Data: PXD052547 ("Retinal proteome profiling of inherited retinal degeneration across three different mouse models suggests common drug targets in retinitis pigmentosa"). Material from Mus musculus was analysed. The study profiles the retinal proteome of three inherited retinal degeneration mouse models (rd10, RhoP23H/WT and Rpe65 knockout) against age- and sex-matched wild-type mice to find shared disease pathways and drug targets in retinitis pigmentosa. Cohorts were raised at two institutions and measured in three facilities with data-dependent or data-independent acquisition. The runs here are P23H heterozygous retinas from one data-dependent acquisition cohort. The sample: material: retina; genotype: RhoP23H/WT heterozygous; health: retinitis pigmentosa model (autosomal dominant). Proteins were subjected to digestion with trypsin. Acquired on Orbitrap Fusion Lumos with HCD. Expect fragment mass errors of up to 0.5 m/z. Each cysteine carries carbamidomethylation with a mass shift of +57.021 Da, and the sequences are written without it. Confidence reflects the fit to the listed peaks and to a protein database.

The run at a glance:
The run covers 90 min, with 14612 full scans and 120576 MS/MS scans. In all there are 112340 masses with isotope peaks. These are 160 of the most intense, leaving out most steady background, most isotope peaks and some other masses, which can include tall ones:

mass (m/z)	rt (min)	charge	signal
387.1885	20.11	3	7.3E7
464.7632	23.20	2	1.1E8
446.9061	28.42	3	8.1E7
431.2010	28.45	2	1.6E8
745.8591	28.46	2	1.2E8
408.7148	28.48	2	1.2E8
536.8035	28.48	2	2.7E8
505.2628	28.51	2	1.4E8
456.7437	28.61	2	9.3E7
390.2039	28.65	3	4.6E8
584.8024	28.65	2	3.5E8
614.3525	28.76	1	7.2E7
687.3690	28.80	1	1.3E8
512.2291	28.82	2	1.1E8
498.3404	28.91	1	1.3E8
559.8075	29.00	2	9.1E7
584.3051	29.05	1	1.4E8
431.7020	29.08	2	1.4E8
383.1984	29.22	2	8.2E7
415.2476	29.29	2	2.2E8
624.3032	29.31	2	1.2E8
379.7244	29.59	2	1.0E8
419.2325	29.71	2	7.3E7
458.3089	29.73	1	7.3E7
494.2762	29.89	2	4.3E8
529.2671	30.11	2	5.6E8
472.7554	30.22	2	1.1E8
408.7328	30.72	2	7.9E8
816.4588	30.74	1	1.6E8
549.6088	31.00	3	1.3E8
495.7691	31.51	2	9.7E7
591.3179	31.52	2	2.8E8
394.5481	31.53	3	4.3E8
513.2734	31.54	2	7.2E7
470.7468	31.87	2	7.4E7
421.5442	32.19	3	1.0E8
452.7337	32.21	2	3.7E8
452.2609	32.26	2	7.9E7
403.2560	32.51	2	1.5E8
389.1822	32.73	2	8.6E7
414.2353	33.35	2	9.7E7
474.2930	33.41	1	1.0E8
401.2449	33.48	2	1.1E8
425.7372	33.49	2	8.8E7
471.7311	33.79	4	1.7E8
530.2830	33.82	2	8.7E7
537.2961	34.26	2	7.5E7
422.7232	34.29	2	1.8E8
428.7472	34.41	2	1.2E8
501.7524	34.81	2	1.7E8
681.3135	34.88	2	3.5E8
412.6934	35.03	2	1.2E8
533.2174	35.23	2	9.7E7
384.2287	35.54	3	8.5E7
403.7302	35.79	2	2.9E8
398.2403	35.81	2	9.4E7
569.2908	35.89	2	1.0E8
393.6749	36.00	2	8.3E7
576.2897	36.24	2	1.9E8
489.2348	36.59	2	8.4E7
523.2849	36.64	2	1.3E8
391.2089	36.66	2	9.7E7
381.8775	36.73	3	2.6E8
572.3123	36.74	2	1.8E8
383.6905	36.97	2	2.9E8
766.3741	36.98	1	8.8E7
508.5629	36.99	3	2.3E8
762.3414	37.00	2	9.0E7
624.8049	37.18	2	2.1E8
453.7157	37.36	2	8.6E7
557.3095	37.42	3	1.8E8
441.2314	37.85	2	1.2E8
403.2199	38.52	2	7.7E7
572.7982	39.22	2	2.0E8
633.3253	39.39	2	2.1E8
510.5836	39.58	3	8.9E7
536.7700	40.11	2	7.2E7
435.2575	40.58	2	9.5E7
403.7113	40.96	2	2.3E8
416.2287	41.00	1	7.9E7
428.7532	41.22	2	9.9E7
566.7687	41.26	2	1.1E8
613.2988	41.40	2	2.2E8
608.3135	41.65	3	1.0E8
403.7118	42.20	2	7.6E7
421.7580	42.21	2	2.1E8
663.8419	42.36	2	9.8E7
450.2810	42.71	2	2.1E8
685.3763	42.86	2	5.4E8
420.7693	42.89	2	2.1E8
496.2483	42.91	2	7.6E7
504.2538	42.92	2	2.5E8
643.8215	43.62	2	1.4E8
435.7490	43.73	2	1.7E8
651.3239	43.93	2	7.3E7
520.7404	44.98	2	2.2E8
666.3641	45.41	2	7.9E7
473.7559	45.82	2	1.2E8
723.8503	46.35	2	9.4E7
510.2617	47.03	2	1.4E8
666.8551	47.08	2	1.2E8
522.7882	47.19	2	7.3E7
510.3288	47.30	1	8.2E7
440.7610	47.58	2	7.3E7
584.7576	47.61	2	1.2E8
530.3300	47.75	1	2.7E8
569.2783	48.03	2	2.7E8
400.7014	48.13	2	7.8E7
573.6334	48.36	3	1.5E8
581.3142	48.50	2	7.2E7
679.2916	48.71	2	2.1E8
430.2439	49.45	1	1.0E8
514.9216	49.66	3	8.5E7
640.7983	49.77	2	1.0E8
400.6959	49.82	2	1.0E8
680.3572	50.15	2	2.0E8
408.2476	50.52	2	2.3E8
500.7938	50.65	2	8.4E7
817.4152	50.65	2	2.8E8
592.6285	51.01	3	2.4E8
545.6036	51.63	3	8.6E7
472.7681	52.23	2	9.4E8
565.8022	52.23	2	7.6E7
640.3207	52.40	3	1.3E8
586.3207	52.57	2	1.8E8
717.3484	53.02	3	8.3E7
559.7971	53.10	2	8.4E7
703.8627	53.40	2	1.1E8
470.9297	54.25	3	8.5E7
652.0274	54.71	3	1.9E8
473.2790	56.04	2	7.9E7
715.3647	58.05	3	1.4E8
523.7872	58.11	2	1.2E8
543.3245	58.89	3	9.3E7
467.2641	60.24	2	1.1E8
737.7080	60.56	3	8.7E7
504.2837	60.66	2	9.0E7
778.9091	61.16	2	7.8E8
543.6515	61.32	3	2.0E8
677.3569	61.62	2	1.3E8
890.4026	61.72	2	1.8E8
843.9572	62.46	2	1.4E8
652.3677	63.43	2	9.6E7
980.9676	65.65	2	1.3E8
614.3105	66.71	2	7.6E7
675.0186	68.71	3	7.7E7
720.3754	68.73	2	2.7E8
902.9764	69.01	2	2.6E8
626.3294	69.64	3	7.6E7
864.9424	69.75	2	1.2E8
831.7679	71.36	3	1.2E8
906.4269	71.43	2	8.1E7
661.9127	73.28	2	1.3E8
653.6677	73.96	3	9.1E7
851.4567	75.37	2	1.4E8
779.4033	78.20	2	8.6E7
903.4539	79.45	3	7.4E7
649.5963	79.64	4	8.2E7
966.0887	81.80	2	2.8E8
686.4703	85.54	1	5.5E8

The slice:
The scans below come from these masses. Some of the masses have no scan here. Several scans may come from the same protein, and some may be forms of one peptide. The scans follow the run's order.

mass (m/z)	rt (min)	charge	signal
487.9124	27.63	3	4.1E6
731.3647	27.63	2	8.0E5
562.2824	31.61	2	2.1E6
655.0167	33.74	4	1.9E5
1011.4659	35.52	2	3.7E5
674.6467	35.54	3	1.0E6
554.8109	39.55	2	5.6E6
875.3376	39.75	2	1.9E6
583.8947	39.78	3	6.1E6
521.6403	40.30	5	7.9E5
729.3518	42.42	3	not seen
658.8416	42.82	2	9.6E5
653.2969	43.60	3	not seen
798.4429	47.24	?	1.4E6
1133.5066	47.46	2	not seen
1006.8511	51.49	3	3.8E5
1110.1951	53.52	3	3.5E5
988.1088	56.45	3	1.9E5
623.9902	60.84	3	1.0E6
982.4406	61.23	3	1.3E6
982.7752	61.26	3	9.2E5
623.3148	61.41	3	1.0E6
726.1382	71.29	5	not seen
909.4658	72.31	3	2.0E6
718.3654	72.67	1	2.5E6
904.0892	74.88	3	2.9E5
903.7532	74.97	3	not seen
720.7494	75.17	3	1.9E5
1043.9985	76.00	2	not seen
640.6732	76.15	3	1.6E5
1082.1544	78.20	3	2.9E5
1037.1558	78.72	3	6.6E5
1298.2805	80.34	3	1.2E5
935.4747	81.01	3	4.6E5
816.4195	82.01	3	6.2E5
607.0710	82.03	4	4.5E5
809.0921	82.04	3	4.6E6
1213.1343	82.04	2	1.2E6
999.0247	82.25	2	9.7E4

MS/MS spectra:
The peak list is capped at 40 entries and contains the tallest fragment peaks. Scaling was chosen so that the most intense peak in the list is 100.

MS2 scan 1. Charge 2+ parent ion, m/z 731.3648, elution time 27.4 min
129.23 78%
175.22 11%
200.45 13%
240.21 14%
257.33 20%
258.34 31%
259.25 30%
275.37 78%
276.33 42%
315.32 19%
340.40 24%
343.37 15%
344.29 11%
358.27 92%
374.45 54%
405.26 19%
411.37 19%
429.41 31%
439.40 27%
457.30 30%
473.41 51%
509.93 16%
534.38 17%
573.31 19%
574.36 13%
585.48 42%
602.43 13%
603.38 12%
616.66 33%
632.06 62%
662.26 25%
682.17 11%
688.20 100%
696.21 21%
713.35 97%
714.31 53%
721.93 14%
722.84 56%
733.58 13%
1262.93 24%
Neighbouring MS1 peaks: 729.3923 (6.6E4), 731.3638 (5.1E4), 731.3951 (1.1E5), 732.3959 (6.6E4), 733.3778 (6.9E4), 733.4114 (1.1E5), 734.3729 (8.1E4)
Best hit: AKDELNEKEETR
Confidence: firm
What each peak is:
mz,ion
175.22,y1
200.45,b2
315.32,b3
405.26,y3
509.93,y8(2+)
534.38,y4
632.06,y10(2+)
662.26,y5
696.21,y11(2+)
722.84,precursor-18(2+)
1262.93,y10

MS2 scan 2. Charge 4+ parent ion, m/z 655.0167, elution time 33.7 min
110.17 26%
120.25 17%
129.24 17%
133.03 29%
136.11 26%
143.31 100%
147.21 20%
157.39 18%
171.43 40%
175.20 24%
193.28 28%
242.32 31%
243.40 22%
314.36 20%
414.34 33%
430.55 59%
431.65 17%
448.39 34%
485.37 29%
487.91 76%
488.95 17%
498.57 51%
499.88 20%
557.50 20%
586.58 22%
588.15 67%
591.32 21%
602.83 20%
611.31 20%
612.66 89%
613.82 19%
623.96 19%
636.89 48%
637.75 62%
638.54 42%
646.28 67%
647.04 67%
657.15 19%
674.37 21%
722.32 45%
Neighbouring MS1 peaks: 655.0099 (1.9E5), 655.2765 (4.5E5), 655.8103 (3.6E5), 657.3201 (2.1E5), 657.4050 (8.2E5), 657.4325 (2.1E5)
Best hit: AVCCEDHIHCCPAGFQCHTEK picked at isotope +1
Confidence: speculative
What each peak is:
mz,ion
110.17,imm H
120.25,imm F
143.31,a2
147.21,y1
588.15,y10(2+)
674.37,y5

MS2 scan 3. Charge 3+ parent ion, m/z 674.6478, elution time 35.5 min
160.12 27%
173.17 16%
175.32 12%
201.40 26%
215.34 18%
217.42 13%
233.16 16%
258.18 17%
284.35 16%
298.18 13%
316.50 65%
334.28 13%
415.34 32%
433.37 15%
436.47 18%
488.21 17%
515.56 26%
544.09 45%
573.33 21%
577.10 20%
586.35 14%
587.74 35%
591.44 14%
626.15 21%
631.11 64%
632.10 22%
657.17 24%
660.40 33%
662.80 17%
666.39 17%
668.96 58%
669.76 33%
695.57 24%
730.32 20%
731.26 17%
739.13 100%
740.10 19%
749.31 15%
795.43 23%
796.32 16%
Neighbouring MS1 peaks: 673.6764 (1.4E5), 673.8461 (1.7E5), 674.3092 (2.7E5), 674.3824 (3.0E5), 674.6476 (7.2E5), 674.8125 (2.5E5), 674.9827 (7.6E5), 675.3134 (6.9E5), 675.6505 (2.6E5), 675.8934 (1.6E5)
Best hit: MTTVLSESSGPSNASHSSSR
Confidence: firm
What each peak is:
mz,ion
175.32,y1 or y3(2+)
233.16,b2
334.28,b3
433.37,b4
436.47,y4
515.56,y10(2+)
544.09,y11(2+)
573.33,y5
587.74,y12(2+)
631.11,y13(2+)
660.40,y6
668.96,precursor-18(3+)
695.57,y14(2+)
739.13,y15(2+)
795.43,y16(2+)

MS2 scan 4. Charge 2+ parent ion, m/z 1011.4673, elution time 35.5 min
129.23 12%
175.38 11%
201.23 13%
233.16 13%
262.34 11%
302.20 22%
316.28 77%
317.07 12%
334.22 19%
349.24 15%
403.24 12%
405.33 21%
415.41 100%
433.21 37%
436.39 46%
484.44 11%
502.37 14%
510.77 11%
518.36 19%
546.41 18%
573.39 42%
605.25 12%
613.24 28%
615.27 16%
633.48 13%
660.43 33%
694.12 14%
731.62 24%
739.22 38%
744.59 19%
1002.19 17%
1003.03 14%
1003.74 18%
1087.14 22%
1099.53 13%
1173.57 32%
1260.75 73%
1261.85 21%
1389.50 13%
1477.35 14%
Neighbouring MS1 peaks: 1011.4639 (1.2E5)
Same neutral mass as scan 3, in a different charge state and at about the same time. Recurring here: that scan's b2, b3, b4, y4, y5, y6 and y15(2+).
Best hit: MTTVLSESSGPSNASHSSSR
Confidence: firm
What each peak is:
mz,ion
175.38,y1
233.16,b2
262.34,y2
316.28,b3-18
334.22,b3
349.24,y3
405.33,a4
415.41,b4-18
433.21,b4
436.39,y4
518.36,a5
546.41,b5
573.39,y5
605.25,a6
615.27,b6-18
633.48,b6
660.43,y6
731.62,y7
739.22,y15(2+)
744.59,b7-18
1173.57,y12
1260.75,y13
1261.85,y13 isotope
1389.50,y14

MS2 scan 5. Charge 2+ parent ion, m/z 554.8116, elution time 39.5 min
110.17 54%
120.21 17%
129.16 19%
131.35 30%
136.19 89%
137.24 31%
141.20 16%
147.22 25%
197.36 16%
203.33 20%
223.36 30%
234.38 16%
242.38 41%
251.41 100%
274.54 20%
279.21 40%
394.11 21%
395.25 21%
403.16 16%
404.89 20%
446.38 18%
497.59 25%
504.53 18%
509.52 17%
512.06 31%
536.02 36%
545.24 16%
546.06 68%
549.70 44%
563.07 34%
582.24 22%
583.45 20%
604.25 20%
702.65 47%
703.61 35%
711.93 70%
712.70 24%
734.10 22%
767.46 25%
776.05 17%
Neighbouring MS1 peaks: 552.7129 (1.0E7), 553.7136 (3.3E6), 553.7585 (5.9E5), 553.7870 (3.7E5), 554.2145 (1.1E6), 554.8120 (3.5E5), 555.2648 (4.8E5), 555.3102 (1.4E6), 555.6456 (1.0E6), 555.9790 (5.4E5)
Best hit: unidentified

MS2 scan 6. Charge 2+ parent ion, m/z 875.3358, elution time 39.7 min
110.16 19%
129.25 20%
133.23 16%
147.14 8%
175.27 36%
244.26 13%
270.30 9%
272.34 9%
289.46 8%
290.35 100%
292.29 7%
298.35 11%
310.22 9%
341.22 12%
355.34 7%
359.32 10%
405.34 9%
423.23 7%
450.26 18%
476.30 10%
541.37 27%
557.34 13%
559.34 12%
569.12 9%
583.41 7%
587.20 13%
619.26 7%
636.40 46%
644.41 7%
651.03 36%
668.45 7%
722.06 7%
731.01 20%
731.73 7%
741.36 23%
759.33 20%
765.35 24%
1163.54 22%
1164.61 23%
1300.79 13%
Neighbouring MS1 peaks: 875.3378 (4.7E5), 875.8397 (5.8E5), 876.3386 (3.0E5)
Best hit: ECCHGDLLECADDR
Confidence: firm
What each peak is:
mz,ion
110.16,imm H
175.27,y1
272.34,b2-18 or y2-18
290.35,y2 or b2
405.34,y3
450.26,b3
476.30,y4
559.34,a4
569.12,b4-18
587.20,b4
619.26,y5-17
636.40,y5
644.41,b5
651.03,y11(2+)
731.01,y12(2+) or b12(2+)
741.36,b6-18
759.33,b6
765.35,y6
1163.54,y10
1300.79,y11

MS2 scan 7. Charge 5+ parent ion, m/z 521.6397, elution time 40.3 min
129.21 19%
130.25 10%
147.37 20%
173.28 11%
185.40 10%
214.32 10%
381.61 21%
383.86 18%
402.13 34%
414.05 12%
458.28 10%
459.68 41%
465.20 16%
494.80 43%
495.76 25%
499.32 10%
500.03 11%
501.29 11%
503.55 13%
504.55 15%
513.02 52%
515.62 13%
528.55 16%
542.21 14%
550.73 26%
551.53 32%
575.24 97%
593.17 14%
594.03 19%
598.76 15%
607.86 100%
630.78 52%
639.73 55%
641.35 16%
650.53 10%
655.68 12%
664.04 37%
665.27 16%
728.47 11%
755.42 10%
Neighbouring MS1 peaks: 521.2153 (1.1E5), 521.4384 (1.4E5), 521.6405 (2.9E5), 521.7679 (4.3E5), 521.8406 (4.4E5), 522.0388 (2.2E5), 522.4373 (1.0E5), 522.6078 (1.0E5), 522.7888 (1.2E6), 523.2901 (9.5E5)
Best hit: VNKECCHGDLLECADDRAELAK picked at isotope +1
Confidence: tentative
Competing matches: VN[Deamidated]KECCHGDLLECADDRAELAK (speculative)
Deamidation and a 13C precursor both add about 1 Da.
What each peak is, assuming the first:
mz,ion
214.32,b2
494.80,y9(2+)
550.73,b9(2+)
639.73,y11(2+) or b16(3+)
664.04,b11(2+)
728.47,b12(2+)

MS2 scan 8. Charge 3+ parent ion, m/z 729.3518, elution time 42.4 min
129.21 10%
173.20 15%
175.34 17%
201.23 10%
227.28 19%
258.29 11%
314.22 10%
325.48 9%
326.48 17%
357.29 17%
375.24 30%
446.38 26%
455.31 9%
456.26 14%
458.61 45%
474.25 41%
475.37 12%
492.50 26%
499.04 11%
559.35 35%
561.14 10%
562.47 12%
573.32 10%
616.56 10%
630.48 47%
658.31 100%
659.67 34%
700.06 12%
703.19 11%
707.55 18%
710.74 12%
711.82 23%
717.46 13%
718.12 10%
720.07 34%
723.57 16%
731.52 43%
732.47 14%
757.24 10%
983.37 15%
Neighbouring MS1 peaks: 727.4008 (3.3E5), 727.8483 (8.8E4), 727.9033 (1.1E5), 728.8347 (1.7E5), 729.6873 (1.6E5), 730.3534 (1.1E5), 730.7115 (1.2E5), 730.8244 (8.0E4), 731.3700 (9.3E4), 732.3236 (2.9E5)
Best hit: EAGLSQSHDDLSNTTATPSVR
Confidence: firm
What each peak is:
mz,ion
173.20,a2
175.34,y1
201.23,b2
258.29,b3
458.61,y4
474.25,y9(2+)
559.35,y5
630.48,y6
723.57,precursor-18(3+)
731.52,y7
732.47,y7 isotope

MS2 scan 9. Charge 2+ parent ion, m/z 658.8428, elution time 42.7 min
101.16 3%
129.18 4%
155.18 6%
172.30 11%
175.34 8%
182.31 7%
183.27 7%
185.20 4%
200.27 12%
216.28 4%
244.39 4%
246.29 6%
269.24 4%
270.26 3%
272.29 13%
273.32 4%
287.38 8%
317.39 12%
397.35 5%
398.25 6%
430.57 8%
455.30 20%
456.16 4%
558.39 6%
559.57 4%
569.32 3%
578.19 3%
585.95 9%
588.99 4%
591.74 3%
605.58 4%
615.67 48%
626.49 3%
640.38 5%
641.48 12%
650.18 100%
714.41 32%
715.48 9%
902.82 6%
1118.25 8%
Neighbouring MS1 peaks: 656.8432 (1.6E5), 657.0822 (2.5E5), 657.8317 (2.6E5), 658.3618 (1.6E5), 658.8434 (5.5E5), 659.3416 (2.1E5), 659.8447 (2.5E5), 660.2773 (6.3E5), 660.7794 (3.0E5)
Best hit: QASQGMVGQLAAR
Confidence: firm
What each peak is:
mz,ion
101.16,a1
172.30,a2
175.34,y1
182.31,b2-18
200.27,b2
246.29,y2
269.24,b3-18
287.38,b3
317.39,y3
397.35,b4-18
398.25,b4-17
430.57,y4
455.30,b5-17
456.16,b5-17 isotope
558.39,y5
585.95,y12-18(2+)
615.67,y6
650.18,precursor-18(2+)
714.41,y7
715.48,y7 isotope
902.82,y9

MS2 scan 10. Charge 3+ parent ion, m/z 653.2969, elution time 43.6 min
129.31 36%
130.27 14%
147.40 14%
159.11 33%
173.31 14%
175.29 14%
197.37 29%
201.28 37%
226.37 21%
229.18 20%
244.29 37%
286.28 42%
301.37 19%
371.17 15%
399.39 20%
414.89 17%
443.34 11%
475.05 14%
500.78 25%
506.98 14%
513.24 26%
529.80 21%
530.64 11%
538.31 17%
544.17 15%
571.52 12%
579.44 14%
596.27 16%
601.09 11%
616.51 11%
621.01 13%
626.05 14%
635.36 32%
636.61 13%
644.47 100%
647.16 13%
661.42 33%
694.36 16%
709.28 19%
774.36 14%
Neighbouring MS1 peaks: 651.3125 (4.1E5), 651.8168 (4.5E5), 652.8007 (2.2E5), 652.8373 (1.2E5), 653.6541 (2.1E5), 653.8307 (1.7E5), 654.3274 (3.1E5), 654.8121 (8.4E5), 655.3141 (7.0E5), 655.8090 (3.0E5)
Best hit: no peptide assigned

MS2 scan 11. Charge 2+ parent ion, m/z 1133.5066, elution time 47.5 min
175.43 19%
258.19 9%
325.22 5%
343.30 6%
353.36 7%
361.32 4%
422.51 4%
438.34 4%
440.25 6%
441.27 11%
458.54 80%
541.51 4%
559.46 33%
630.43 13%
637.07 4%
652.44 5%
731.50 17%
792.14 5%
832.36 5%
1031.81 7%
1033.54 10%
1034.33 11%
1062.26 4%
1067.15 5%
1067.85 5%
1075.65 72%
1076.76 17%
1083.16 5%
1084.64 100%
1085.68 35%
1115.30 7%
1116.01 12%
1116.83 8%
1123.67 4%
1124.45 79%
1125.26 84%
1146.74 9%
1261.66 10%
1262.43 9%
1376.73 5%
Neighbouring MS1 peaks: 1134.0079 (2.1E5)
Best hit: EAGLS[Phospho]QSHDDLSNTTATPSVR
Confidence: tentative
Competing matches: EAGLSQS[Phospho]HDDLSNTTATPSVR (tentative)
Positional isomers that this scan does not fully resolve.
What each peak is, assuming the first:
mz,ion
175.43,y1
258.19,b3
353.36,b4-18
361.32,y3
440.25,b5-98
441.27,y4-17
458.54,y4
541.51,y5-18
559.46,y5
630.43,y6
731.50,y7
832.36,y8
1033.54,y10
1084.64,precursor-98(2+)
1124.45,precursor-18(2+)
1146.74,y11
1261.66,y12
1376.73,y13

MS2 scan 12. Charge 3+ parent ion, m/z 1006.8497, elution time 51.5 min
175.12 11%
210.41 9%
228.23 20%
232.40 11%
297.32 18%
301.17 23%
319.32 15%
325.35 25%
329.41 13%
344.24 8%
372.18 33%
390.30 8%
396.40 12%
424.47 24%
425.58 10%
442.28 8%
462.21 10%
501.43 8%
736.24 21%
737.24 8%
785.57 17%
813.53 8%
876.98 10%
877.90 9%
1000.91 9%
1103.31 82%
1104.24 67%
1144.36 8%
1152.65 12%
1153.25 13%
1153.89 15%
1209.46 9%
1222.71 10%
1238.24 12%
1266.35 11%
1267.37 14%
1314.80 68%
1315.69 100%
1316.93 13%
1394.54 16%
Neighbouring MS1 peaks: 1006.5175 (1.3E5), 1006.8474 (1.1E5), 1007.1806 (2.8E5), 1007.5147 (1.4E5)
Best hit: ACSAPGGLVPSEKPPTMSQAQPSIPRPTR picked at isotope +1
Confidence: fair
What each peak is:
mz,ion
175.12,y1
232.40,b2
319.32,b3
372.18,b4-18
390.30,b4
785.57,y14(2+) or a9
813.53,b9
1000.91,precursor-18(3+)
1103.31,y20(2+)
1152.65,y21(2+)
1209.46,y22(2+)
1266.35,y24(2+)
1314.80,y25(2+)

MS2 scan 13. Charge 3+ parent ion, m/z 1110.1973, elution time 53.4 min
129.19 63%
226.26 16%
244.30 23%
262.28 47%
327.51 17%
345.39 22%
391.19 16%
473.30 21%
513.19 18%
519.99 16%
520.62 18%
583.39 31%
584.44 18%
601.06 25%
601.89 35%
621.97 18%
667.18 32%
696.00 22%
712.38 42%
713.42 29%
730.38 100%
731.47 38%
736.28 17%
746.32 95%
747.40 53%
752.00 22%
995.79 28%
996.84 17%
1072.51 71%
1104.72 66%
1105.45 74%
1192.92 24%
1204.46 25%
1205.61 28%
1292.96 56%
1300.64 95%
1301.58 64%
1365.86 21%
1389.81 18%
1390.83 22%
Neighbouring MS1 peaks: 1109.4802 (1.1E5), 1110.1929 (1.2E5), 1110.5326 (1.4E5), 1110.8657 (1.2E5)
Best hit: RSLLEM[Oxidation]YADFM[Oxidation]SHPDLFIGITNGATPEDR
Confidence: tentative
Competing matches: AWTTAESLTQETASFSVQERPSELTWESR picked at isotope +1 (speculative)
Different peptides fit this precursor.
What each peak is, assuming the first:
mz,ion
129.19,a1
226.26,b2-18
244.30,b2
621.97,b10(2+)
746.32,b6
747.40,b6 isotope
1292.96,b22(2+)
1365.86,y24(2+)
1389.81,b11
1390.83,y13

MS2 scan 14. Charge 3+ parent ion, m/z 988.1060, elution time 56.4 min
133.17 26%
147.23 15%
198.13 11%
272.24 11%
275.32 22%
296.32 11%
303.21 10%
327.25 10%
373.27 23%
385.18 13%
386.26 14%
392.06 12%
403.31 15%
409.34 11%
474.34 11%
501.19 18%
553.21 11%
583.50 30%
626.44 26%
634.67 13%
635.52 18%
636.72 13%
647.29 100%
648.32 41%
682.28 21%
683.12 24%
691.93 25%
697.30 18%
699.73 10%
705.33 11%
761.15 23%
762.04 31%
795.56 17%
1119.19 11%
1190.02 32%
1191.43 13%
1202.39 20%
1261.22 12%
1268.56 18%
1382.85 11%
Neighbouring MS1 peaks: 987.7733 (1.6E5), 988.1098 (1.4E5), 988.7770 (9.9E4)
Best hit: ASHLGSELGGTEELCCAAELDNPM[Oxidation]QQK picked at isotope +1
Confidence: speculative
Competing matches: ASHLGSELGGTEELCCAAELDN[Deamidated]PM[Oxidation]QQK (speculative)
Deamidation and a 13C precursor both add about 1 Da.
What each peak is, assuming the first:
mz,ion
147.23,y1
275.32,y2
296.32,b3
385.18,y3-18
386.26,y3-17
403.31,y3
409.34,b4
553.21,b6
634.67,b13(2+)
647.29,y5
648.32,y5 isotope
682.28,b7
795.56,b8
1190.02,y10
1268.56,b13

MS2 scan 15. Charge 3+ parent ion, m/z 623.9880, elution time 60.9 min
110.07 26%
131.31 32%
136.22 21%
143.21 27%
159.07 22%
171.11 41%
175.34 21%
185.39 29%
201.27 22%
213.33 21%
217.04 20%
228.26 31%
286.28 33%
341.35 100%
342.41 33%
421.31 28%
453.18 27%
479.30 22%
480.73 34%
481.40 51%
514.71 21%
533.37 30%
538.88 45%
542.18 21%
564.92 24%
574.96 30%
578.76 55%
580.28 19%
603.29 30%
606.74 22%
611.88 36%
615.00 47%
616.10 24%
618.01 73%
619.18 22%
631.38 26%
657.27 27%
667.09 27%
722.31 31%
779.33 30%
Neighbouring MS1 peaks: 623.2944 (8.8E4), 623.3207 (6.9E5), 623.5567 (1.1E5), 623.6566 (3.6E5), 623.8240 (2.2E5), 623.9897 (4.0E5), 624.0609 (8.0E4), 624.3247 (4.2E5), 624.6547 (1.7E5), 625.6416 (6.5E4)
Best hit: unidentified

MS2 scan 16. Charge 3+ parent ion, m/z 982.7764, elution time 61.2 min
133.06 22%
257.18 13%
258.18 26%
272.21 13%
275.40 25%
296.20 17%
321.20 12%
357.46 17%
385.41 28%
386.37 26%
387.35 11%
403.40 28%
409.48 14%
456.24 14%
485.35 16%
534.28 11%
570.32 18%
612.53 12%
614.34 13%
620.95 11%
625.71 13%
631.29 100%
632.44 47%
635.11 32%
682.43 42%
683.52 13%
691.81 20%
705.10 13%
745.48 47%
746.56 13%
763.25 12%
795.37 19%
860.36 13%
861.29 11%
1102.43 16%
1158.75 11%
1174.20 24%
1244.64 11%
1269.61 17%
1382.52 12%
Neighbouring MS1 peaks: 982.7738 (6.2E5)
Best hit: ASHLGSELGGTEELCCAAELDNPMQQK picked at isotope +1
Confidence: tentative
What each peak is:
mz,ion
257.18,y2-18
258.18,y2-17
275.40,y2
296.20,b3
385.41,y3-18
403.40,y3
409.48,b4
534.28,y4
570.32,b12(2+)
614.34,y5-17
631.29,y5
632.44,y5 isotope
635.11,b13(2+)
682.43,b7
683.52,b7 isotope
691.81,b14(2+)
745.48,y6
746.56,y6 isotope
795.37,b8
860.36,y7
1102.43,y9
1244.64,y11

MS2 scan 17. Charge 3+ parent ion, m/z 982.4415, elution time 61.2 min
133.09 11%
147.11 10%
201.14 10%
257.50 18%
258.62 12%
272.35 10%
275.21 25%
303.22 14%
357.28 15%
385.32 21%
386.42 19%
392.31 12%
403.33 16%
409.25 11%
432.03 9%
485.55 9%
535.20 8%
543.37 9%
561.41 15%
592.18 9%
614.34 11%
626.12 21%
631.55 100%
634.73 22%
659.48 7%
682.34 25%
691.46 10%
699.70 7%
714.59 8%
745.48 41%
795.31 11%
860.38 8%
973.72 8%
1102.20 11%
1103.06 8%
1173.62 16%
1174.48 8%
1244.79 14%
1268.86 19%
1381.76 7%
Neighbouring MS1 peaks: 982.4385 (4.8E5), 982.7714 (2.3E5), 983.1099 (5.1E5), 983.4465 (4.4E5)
Best hit: ASHLGSELGGTEELCCAAELDNPMQQK
Confidence: firm
What each peak is:
mz,ion
147.11,y1
275.21,y2
385.32,y3-18
403.33,y3
409.25,b4
614.34,y5-17
626.12,b13-18(2+)
631.55,y5
634.73,b13(2+)
682.34,b7
691.46,b14(2+)
745.48,y6
860.38,y7
973.72,y8
1173.62,y10
1174.48,y10 isotope
1244.79,y11
1381.76,b14

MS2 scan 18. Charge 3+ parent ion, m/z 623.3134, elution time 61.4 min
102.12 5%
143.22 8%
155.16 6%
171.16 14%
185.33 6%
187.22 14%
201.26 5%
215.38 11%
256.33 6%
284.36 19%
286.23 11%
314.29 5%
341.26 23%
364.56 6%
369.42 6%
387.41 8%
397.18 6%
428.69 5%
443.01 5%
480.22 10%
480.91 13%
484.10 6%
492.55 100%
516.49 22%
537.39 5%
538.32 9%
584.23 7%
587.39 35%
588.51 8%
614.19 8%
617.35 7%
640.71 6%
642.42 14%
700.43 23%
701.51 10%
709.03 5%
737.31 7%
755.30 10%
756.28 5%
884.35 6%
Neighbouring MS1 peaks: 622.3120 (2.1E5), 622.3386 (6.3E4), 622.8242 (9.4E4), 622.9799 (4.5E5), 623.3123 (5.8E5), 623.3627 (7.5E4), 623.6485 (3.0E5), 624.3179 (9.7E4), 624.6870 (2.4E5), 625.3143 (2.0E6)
Best hit: GSDHSASLEPGELAELVR picked at isotope +1
Confidence: good
Competing matches: ELNARPM[Oxidation]GVFMCSVLK (speculative)
Different peptides fit this precursor.
What each peak is, assuming the first:
mz,ion
387.41,y3
397.18,b4
443.01,b9(2+)
492.55,y9(2+)
516.49,y4
584.23,b12(2+)
587.39,y5
588.51,y5 isotope
642.42,b7
700.43,y6
701.51,y6 isotope
737.31,b8-18
755.30,b8
756.28,b8 isotope
884.35,b9

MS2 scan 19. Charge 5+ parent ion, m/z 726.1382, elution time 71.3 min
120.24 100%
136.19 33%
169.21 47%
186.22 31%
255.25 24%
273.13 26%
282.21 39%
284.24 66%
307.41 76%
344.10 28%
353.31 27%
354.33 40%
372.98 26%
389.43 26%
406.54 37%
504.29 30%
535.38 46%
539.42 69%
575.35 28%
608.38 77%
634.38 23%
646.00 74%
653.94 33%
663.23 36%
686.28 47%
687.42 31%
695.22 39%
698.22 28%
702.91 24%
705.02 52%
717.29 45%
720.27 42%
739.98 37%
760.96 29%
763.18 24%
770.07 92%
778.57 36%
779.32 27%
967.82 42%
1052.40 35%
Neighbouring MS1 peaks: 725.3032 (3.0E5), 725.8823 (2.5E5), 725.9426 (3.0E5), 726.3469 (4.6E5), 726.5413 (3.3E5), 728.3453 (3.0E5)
Best hit: KAHCLSEVEHDTMPADLPAIAADFVEDQEVCK picked at isotope +1
Confidence: fair
Competing matches: KAHCLSEVEHDTMPADLPAIAADFVEDQ[Deamidated]EVCK (speculative)
Deamidation and a 13C precursor both add about 1 Da.
What each peak is, assuming the first:
mz,ion
120.24,imm F
169.21,b3(2+)
307.41,y2
389.43,y3-17
406.54,y3
535.38,y4
608.38,b16(3+)
646.00,b17(3+)
653.94,b11(2+)
663.23,y5
770.07,b13(2+)
778.57,y6
1052.40,b19(2+)

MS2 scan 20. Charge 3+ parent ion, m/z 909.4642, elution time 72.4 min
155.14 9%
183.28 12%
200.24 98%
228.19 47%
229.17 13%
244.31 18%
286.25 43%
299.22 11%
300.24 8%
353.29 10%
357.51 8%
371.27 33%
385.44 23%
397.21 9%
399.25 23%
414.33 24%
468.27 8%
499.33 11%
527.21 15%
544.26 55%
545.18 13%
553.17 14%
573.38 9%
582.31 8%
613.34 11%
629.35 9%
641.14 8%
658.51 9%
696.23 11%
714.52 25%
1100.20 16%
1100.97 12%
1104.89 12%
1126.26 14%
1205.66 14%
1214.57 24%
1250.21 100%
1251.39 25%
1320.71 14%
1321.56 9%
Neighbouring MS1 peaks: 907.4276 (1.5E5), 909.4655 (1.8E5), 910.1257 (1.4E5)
Best hit: NIADLMTQAGVEELDPEN[Deamidated]KIPTAQK
Confidence: tentative
Competing matches: NIADLMTQAGVEELDPENKIPTAQ[Deamidated]K (speculative); NIADLMTQAGVEELDPENKIPTAQK picked at isotope +1 (speculative)
What each peak is, assuming the first:
mz,ion
200.24,a2
228.19,b2
299.22,b3
397.21,b4-17
414.33,b4
499.33,a5 or b10-18(2+)
527.21,b5
544.26,y5
545.18,y5 isotope
613.34,b12-18(2+)
641.14,b6-17
658.51,b6
1205.66,y22-18(2+)
1214.57,y22(2+)
1250.21,y23(2+)

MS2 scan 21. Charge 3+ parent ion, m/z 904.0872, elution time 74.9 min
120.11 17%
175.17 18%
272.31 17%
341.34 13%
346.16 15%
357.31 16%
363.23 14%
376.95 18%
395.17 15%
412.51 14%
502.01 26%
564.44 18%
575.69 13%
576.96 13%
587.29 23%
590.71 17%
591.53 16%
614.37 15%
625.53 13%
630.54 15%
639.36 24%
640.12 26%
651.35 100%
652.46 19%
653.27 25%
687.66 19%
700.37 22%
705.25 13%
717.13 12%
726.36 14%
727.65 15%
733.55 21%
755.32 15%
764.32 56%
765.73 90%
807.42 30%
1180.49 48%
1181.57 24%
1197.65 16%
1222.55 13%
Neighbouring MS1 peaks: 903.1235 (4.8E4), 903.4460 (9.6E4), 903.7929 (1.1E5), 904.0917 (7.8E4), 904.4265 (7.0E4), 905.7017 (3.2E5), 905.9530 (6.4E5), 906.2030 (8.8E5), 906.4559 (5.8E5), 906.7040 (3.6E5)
Best hit: NTCEHIYDFPPLSEELISEM[Oxidation]IR picked at isotope +1
Confidence: fair
What each peak is:
mz,ion
120.11,imm F
175.17,y1
564.44,y4
590.71,b9(2+)
639.36,b10(2+)
651.35,y5
652.46,y5 isotope
717.13,y12(2+)
755.32,b6
764.32,y6
765.73,y13(2+)
1180.49,b9
1181.57,b9 isotope
1222.55,y10

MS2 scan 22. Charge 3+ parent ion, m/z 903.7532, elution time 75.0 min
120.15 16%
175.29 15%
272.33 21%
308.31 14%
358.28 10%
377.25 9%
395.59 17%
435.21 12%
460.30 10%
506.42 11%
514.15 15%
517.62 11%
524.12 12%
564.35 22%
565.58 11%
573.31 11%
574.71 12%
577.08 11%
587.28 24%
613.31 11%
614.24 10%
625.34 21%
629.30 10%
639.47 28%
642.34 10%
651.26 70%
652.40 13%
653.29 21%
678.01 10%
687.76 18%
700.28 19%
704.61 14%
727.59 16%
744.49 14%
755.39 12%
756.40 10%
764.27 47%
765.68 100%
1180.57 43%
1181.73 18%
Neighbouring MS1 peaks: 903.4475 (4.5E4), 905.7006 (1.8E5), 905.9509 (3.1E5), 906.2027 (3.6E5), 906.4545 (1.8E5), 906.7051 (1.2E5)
Best hit: NTCEHIYDFPPLSEELISEM[Oxidation]IR
Confidence: firm
What each peak is:
mz,ion
120.15,imm F
175.29,y1
358.28,b3-18
435.21,y3
517.62,b8(2+)
564.35,y4
639.47,b10(2+)
642.34,b5
651.26,y5
652.40,y5 isotope
687.76,b11(2+)
744.49,b12(2+)
755.39,b6
764.27,y6
765.68,y13(2+)
1180.57,b9
1181.73,b9 isotope

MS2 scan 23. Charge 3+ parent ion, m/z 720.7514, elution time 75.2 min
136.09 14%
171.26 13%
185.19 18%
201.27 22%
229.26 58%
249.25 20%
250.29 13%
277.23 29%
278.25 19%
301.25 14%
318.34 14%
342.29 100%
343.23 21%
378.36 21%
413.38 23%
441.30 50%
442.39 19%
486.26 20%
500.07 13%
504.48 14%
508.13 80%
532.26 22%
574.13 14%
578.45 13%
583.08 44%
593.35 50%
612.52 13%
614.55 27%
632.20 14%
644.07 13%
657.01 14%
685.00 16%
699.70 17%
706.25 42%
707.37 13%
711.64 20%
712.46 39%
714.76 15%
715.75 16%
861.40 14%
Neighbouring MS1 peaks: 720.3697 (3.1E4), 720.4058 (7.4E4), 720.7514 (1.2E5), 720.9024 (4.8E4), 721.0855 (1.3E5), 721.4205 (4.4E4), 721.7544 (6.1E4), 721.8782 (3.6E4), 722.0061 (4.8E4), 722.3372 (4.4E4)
Best hit: VELVPPTPAEIPTAIQSVK[Carbamyl]K
Confidence: speculative
Competing matches: VELVPPTPAEIPTAIQSVKK[Carbamyl] (speculative)
Positional isomers that this scan does not fully resolve.
What each peak is, assuming the first:
mz,ion
201.27,a2
229.26,b2
301.25,y2-17
318.34,y2
342.29,b3
413.38,a4
441.30,b4
442.39,b4 isotope
504.48,y4
574.13,b11(2+) or y16(3+)
632.20,y5
699.70,b14-18(2+)

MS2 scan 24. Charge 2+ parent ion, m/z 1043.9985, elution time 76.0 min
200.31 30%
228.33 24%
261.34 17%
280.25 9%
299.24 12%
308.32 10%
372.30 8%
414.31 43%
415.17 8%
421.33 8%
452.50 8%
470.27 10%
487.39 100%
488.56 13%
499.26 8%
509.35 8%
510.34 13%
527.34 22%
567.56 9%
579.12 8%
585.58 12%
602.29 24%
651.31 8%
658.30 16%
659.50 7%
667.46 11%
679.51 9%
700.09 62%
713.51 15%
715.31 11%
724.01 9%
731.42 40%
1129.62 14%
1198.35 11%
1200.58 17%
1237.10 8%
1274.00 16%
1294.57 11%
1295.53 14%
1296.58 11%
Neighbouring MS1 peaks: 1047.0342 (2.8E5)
Best hit: NIADLMTQAGVEELDPENK
Confidence: firm
What each peak is:
mz,ion
200.31,a2
228.33,b2
261.34,y2
299.24,b3
372.30,y3-18
414.31,b4
415.17,b4 isotope
470.27,y4-17
487.39,y4
488.56,y4 isotope
499.26,a5
509.35,b5-18
510.34,b5-17
527.34,b5
602.29,y5
658.30,b6
659.50,b6 isotope
715.31,y6
731.42,a7
1129.62,y10
1200.58,y11

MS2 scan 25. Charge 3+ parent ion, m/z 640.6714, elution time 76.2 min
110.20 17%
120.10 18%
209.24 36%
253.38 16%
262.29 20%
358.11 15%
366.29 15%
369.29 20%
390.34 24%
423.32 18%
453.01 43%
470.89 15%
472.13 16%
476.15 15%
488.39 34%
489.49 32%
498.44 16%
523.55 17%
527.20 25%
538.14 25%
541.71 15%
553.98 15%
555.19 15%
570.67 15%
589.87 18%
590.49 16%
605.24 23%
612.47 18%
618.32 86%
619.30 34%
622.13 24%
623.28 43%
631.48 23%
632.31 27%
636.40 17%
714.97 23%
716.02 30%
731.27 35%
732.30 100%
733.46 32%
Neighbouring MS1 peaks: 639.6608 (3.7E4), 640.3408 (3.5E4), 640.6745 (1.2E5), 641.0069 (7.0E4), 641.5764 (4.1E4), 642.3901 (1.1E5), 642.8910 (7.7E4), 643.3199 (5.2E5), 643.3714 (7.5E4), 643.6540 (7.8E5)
Best hit: RGGVTFLEDVLNEVQSR picked at isotope +1
Confidence: good
What each peak is:
mz,ion
120.10,imm F
262.29,y2
366.29,b7(2+)
390.34,y3
423.32,y7(2+)
488.39,b9(2+)
538.14,b10(2+)
618.32,y5 or b6
716.02,b13(2+)
731.27,b7
732.30,y6
733.46,y6 isotope

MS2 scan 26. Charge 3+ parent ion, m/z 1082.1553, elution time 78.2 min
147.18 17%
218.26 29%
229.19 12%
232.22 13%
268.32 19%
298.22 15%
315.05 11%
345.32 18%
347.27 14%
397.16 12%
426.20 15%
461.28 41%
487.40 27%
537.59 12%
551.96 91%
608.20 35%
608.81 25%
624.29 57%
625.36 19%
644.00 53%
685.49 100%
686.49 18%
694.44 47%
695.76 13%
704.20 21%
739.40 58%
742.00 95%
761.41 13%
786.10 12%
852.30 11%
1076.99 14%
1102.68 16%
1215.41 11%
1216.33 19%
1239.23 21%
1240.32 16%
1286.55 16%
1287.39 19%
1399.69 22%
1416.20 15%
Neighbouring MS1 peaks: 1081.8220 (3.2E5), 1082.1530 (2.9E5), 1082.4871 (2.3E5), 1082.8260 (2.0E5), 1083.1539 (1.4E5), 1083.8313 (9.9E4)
Best hit: CHQYDGLVELATICALCNDSALDYNEAK picked at isotope +1
Confidence: good
What each peak is:
mz,ion
147.18,y1
218.26,y2
298.22,b2
347.27,y3
426.20,b3
461.28,y4
487.40,b8(2+)
551.96,b9(2+)
608.20,b10(2+)
624.29,y5
625.36,y5 isotope
644.00,b11(2+)
694.44,b12(2+)
704.20,b5
739.40,y6
761.41,b6
852.30,y7
1102.68,b9
1215.41,b10
1286.55,b11
1399.69,y12

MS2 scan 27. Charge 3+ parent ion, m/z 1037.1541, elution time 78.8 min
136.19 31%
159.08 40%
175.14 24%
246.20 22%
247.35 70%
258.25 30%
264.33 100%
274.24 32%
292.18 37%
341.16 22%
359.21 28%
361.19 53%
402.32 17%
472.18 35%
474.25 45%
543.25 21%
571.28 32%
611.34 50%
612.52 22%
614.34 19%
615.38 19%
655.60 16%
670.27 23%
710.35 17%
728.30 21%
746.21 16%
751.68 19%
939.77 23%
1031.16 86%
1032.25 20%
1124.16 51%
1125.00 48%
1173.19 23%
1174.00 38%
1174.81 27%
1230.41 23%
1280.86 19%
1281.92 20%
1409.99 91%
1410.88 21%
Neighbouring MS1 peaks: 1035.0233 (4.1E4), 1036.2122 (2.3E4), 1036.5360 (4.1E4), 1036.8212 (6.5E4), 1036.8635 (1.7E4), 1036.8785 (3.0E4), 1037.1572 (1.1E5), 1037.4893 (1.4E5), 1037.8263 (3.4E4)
Best hit: QYPCTLVGTWNTWYGEQDQAVHLWR picked at isotope +1
Confidence: tentative
Competing matches: QYPCTLVGTWNTWYGEQ[Deamidated]DQAVHLWR (speculative); QYPCTLVGTWNTWYGEQDQ[Deamidated]AVHLWR (speculative); QYPCTLVGTWN[Deamidated]TWYGEQDQAVHLWR (speculative)
What each peak is, assuming the first:
mz,ion
136.19,imm Y
159.08,imm W
175.14,y1
292.18,b2
361.19,y2
474.25,y3
611.34,y4
612.52,y4 isotope
710.35,y5
751.68,y12(2+)
939.77,y23(3+)
1031.16,precursor-18(3+)
1124.16,y18(2+)
1174.00,y19(2+)
1230.41,y20(2+)
1280.86,y21(2+)

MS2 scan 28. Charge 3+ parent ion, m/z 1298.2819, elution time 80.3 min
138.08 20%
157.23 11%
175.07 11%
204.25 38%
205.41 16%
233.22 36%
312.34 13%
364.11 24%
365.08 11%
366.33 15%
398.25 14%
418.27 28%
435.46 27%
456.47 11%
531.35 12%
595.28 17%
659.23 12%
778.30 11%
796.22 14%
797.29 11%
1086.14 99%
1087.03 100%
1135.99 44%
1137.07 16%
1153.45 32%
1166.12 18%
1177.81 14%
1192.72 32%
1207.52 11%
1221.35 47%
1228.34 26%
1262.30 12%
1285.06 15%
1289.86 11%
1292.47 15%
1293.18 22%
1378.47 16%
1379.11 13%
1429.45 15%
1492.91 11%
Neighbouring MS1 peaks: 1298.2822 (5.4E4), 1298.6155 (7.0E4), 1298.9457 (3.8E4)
Best hit: TMMACGGSIQTSVNALVPDVLGHCQVFEETQ[Deamidated]IGGER
Confidence: speculative
Competing matches: TMMACGGSIQTSVNALVPDVLGHCQ[Deamidated]VFEETQIGGER (speculative); TMMACGGSIQTSVNALVPDVLGHCQVFEETQIGGER picked at isotope +1 (speculative)
What each peak is, assuming the first:
mz,ion
157.23,y1-18
175.07,y1
233.22,b2
364.11,b3
418.27,y4
435.46,b4
531.35,y5
595.28,b5
778.30,b8-18
796.22,b8
1086.14,y19(2+)
1135.99,y20(2+)
1192.72,y21(2+)
1207.52,b12-18
1221.35,y34(3+)
1228.34,y22(2+)
1285.06,y23(2+)
1292.47,precursor-18(3+)
1378.47,y25(2+)
1492.91,y27(2+)

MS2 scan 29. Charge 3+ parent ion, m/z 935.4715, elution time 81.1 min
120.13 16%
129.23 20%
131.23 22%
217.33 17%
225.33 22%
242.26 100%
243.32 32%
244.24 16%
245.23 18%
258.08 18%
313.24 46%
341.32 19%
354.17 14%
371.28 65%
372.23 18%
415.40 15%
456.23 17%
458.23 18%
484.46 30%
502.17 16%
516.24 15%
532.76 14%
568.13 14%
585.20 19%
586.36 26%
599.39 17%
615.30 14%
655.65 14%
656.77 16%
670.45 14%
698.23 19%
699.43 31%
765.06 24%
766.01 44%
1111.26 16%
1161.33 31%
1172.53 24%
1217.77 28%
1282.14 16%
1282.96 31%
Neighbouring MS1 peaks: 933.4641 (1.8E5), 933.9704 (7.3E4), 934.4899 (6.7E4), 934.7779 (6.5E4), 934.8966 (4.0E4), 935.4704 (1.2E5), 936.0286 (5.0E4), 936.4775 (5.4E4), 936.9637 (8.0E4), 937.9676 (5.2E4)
Best hit: LQELTGSEGQVFMENVTQLLQSSHK picked at isotope +1
Confidence: speculative
Competing matches: LQELTGSEGQVFMEN[Deamidated]VTQLLQSSHK (speculative); LQELTGSEGQ[Deamidated]VFMENVTQLLQSSHK (speculative); LQELTGSEGQVFMENVTQ[Deamidated]LLQSSHK (speculative)
What each peak is, assuming the first:
mz,ion
120.13,imm F
129.23,y1-18
242.26,b2
354.17,b3-17 or y3-17
371.28,y3 or b3
458.23,y4
484.46,b4
586.36,y5
699.43,y6

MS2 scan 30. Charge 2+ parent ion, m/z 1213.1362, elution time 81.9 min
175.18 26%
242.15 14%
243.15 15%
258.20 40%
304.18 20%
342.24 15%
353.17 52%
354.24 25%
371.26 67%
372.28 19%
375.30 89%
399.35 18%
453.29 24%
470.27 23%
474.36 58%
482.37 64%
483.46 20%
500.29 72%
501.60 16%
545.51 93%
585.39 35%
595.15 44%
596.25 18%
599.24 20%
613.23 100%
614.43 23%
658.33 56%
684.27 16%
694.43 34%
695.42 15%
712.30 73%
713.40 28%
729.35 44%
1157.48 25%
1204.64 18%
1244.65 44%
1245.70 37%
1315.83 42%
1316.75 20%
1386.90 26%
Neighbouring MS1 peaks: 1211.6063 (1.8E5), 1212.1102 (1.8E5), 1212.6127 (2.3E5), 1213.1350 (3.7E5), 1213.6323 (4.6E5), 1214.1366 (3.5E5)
Best hit: ELQELVQAQAASGEELALAVAER
Confidence: firm
What each peak is:
mz,ion
175.18,y1
243.15,b2
304.18,y2
353.17,b3-18
371.26,b3
372.28,b3 isotope
375.30,y3
474.36,y4
482.37,b4-18
483.46,b4-18 isotope
500.29,b4
545.51,y5
585.39,a5
613.23,b5
614.43,b5 isotope
658.33,y6
684.27,a6
712.30,b6
713.40,b6 isotope
729.35,y7
1157.48,y11
1244.65,y12
1245.70,y12 isotope
1315.83,y13
1316.75,y13 isotope
1386.90,y14

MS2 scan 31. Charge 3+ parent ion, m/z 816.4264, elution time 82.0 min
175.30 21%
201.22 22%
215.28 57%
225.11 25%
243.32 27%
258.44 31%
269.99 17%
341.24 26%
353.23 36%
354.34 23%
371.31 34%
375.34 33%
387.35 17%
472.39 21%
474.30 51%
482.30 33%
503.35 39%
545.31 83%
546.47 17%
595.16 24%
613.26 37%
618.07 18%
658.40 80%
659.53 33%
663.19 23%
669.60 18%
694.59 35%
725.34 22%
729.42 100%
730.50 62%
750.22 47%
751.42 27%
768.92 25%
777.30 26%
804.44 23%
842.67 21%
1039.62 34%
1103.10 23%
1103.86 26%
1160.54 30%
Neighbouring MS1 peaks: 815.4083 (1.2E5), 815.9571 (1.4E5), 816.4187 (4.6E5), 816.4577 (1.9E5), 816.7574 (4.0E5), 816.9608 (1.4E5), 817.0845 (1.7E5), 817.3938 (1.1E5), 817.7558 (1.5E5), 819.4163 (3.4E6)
Compared with scan 30, the neutral mass is about 22.00 Da heavier. The peaks in common include that scan's b3, b5, y1, y3, y4, y5, y6 and y7.
Best hit: ELQELVQAQAASGEELALAVAER, carrying a sodium ion in place of a proton (+21.982 Da) at an undetermined site
Confidence: good
What each peak is:
mz,ion
175.30,y1
215.28,a2
225.11,b2-18
243.32,b2
353.23,b3-18
371.31,b3
375.34,y3
474.30,y4
482.30,b4-18
545.31,y5
546.47,y5 isotope
613.26,b5
658.40,y6
659.53,y6 isotope
663.19,b13(2+)
669.60,y13(2+)
729.42,y7
768.92,y15(2+)
804.44,y16(2+)
842.67,y8
1103.10,y21(2+)

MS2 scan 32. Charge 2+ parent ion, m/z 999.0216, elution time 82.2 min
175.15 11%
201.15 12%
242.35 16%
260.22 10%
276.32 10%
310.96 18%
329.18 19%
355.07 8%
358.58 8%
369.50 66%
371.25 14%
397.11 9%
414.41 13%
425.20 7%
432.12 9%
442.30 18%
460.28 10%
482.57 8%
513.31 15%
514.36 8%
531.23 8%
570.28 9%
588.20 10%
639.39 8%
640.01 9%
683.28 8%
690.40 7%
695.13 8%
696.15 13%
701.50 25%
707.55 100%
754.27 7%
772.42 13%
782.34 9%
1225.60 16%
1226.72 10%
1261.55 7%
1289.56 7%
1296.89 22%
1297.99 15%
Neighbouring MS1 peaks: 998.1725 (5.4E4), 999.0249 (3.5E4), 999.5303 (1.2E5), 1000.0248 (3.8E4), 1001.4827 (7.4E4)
Best hit: DGSSIQIAFEEIPQLPPR
Confidence: firm
What each peak is:
mz,ion
175.15,y1
242.35,b3-18
260.22,b3
329.18,b4-18
369.50,y3
442.30,b5-18
460.28,b5
482.57,y4
570.28,b6-18
588.20,b6
640.01,y11-18(2+)
683.28,b7-18
690.40,y6-17
701.50,b7
707.55,y6
754.27,b8-18
772.42,b8
1225.60,y10
1226.72,y10 isotope
1296.89,y11
1297.99,y11 isotope

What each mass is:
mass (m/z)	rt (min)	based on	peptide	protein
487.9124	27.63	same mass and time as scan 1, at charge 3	AKDELNEKEETR	Rlbp1
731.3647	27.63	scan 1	AKDELNEKEETR	Rlbp1
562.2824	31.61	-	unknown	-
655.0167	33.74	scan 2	AVCCEDHIHCCPAGFQCHTEK picked at isotope +1 (only a guess)	Grn, if the peptide is right
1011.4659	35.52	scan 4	MTTVLSESSGPSNASHSSSR	C2cd2l
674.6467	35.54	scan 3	MTTVLSESSGPSNASHSSSR	C2cd2l
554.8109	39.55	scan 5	unknown	-
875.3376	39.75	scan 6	ECCHGDLLECADDR	Alb
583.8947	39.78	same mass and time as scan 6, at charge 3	ECCHGDLLECADDR	Alb
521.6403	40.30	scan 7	VNKECCHGDLLECADDRAELAK picked at isotope +1 (uncertain)	Alb, if the peptide is right
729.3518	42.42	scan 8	EAGLSQSHDDLSNTTATPSVR	C2cd2l
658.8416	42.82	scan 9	QASQGMVGQLAAR	Ruvbl2
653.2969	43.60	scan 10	unknown	-
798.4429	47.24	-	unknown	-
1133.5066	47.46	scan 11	EAGLS[Phospho]QSHDDLSNTTATPSVR (site uncertain)	C2cd2l
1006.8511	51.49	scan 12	ACSAPGGLVPSEKPPTMSQAQPSIPRPTR picked at isotope +1 (uncertain)	C2cd2l, if the peptide is right
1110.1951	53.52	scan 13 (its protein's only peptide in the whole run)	RSLLEM[Oxidation]YADFM[Oxidation]SHPDLFIGITNGATPEDR (only a guess)	Osbpl11, if the peptide is right (rests on one peptide)
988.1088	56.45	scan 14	ASHLGSELGGTEELCCAAELDNPM[Oxidation]QQK picked at isotope +1 (only a guess)	C2cd2l, if the peptide is right
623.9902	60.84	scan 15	unknown	-
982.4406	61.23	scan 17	ASHLGSELGGTEELCCAAELDNPMQQK	C2cd2l
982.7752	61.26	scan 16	ASHLGSELGGTEELCCAAELDNPMQQK picked at isotope +1 (uncertain)	C2cd2l, if the peptide is right
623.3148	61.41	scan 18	GSDHSASLEPGELAELVR picked at isotope +1	Nans
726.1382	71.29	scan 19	KAHCLSEVEHDTMPADLPAIAADFVEDQEVCK picked at isotope +1 (uncertain)	Alb
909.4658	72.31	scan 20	NIADLMTQAGVEELDPEN[Deamidated]KIPTAQK (only a guess)	Hsbp1, if the peptide is right
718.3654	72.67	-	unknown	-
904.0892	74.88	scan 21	NTCEHIYDFPPLSEELISEM[Oxidation]IR picked at isotope +1 (uncertain)	Unc119, if the peptide is right
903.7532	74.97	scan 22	NTCEHIYDFPPLSEELISEM[Oxidation]IR	Unc119
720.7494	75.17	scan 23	VELVPPTPAEIPTAIQSVK[Carbamyl]K (only a guess)	Atp5mg, if the peptide is right
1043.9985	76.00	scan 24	NIADLMTQAGVEELDPENK	Hsbp1
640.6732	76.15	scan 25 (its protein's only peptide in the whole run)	RGGVTFLEDVLNEVQSR picked at isotope +1	Rars2 (rests on one peptide)
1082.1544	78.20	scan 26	CHQYDGLVELATICALCNDSALDYNEAK picked at isotope +1	Atp2a2
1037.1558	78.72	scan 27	QYPCTLVGTWNTWYGEQDQAVHLWR picked at isotope +1 (modification uncertain)	Nipsnap2
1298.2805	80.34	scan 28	TMMACGGSIQTSVNALVPDVLGHCQVFEETQ[Deamidated]IGGER (only a guess)	Cct7, if the peptide is right
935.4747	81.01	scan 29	LQELTGSEGQVFMENVTQLLQSSHK picked at isotope +1 (only a guess)	Ciapin1, if the peptide is right
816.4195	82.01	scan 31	ELQELVQAQAASGEELALAVAER plus a sodium ion in place of a proton (+21.982 Da), site not determined	Rlbp1
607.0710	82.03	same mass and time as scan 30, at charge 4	ELQELVQAQAASGEELALAVAER	Rlbp1
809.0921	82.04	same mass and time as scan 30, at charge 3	ELQELVQAQAASGEELALAVAER	Rlbp1
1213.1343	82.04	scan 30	ELQELVQAQAASGEELALAVAER	Rlbp1
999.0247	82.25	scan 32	DGSSIQIAFEEIPQLPPR	C2cd2l

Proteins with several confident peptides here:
- Scans 1, 30 and 31: 2 peptides of Retinaldehyde-binding protein 1 (Rlbp1, Q9Z275). These scans cover residues 48-59 and 65-87 of its 317 residues.
- Scans 3, 4, 8, 11, 17 and 32: 4 peptides of Phospholipid transfer protein C2CD2L (C2cd2l, Q80X80). These scans cover residues 117-134, 295-321, 478-497 and 656-676 of its 706 residues. Scans 12, 14 and 16 may belong here too.
- Scans 6 and 19: 2 peptides of Albumin (Alb, P07724). These scans cover residues 268-281 and 310-341 of its 608 residues. Scan 7 may belong here too.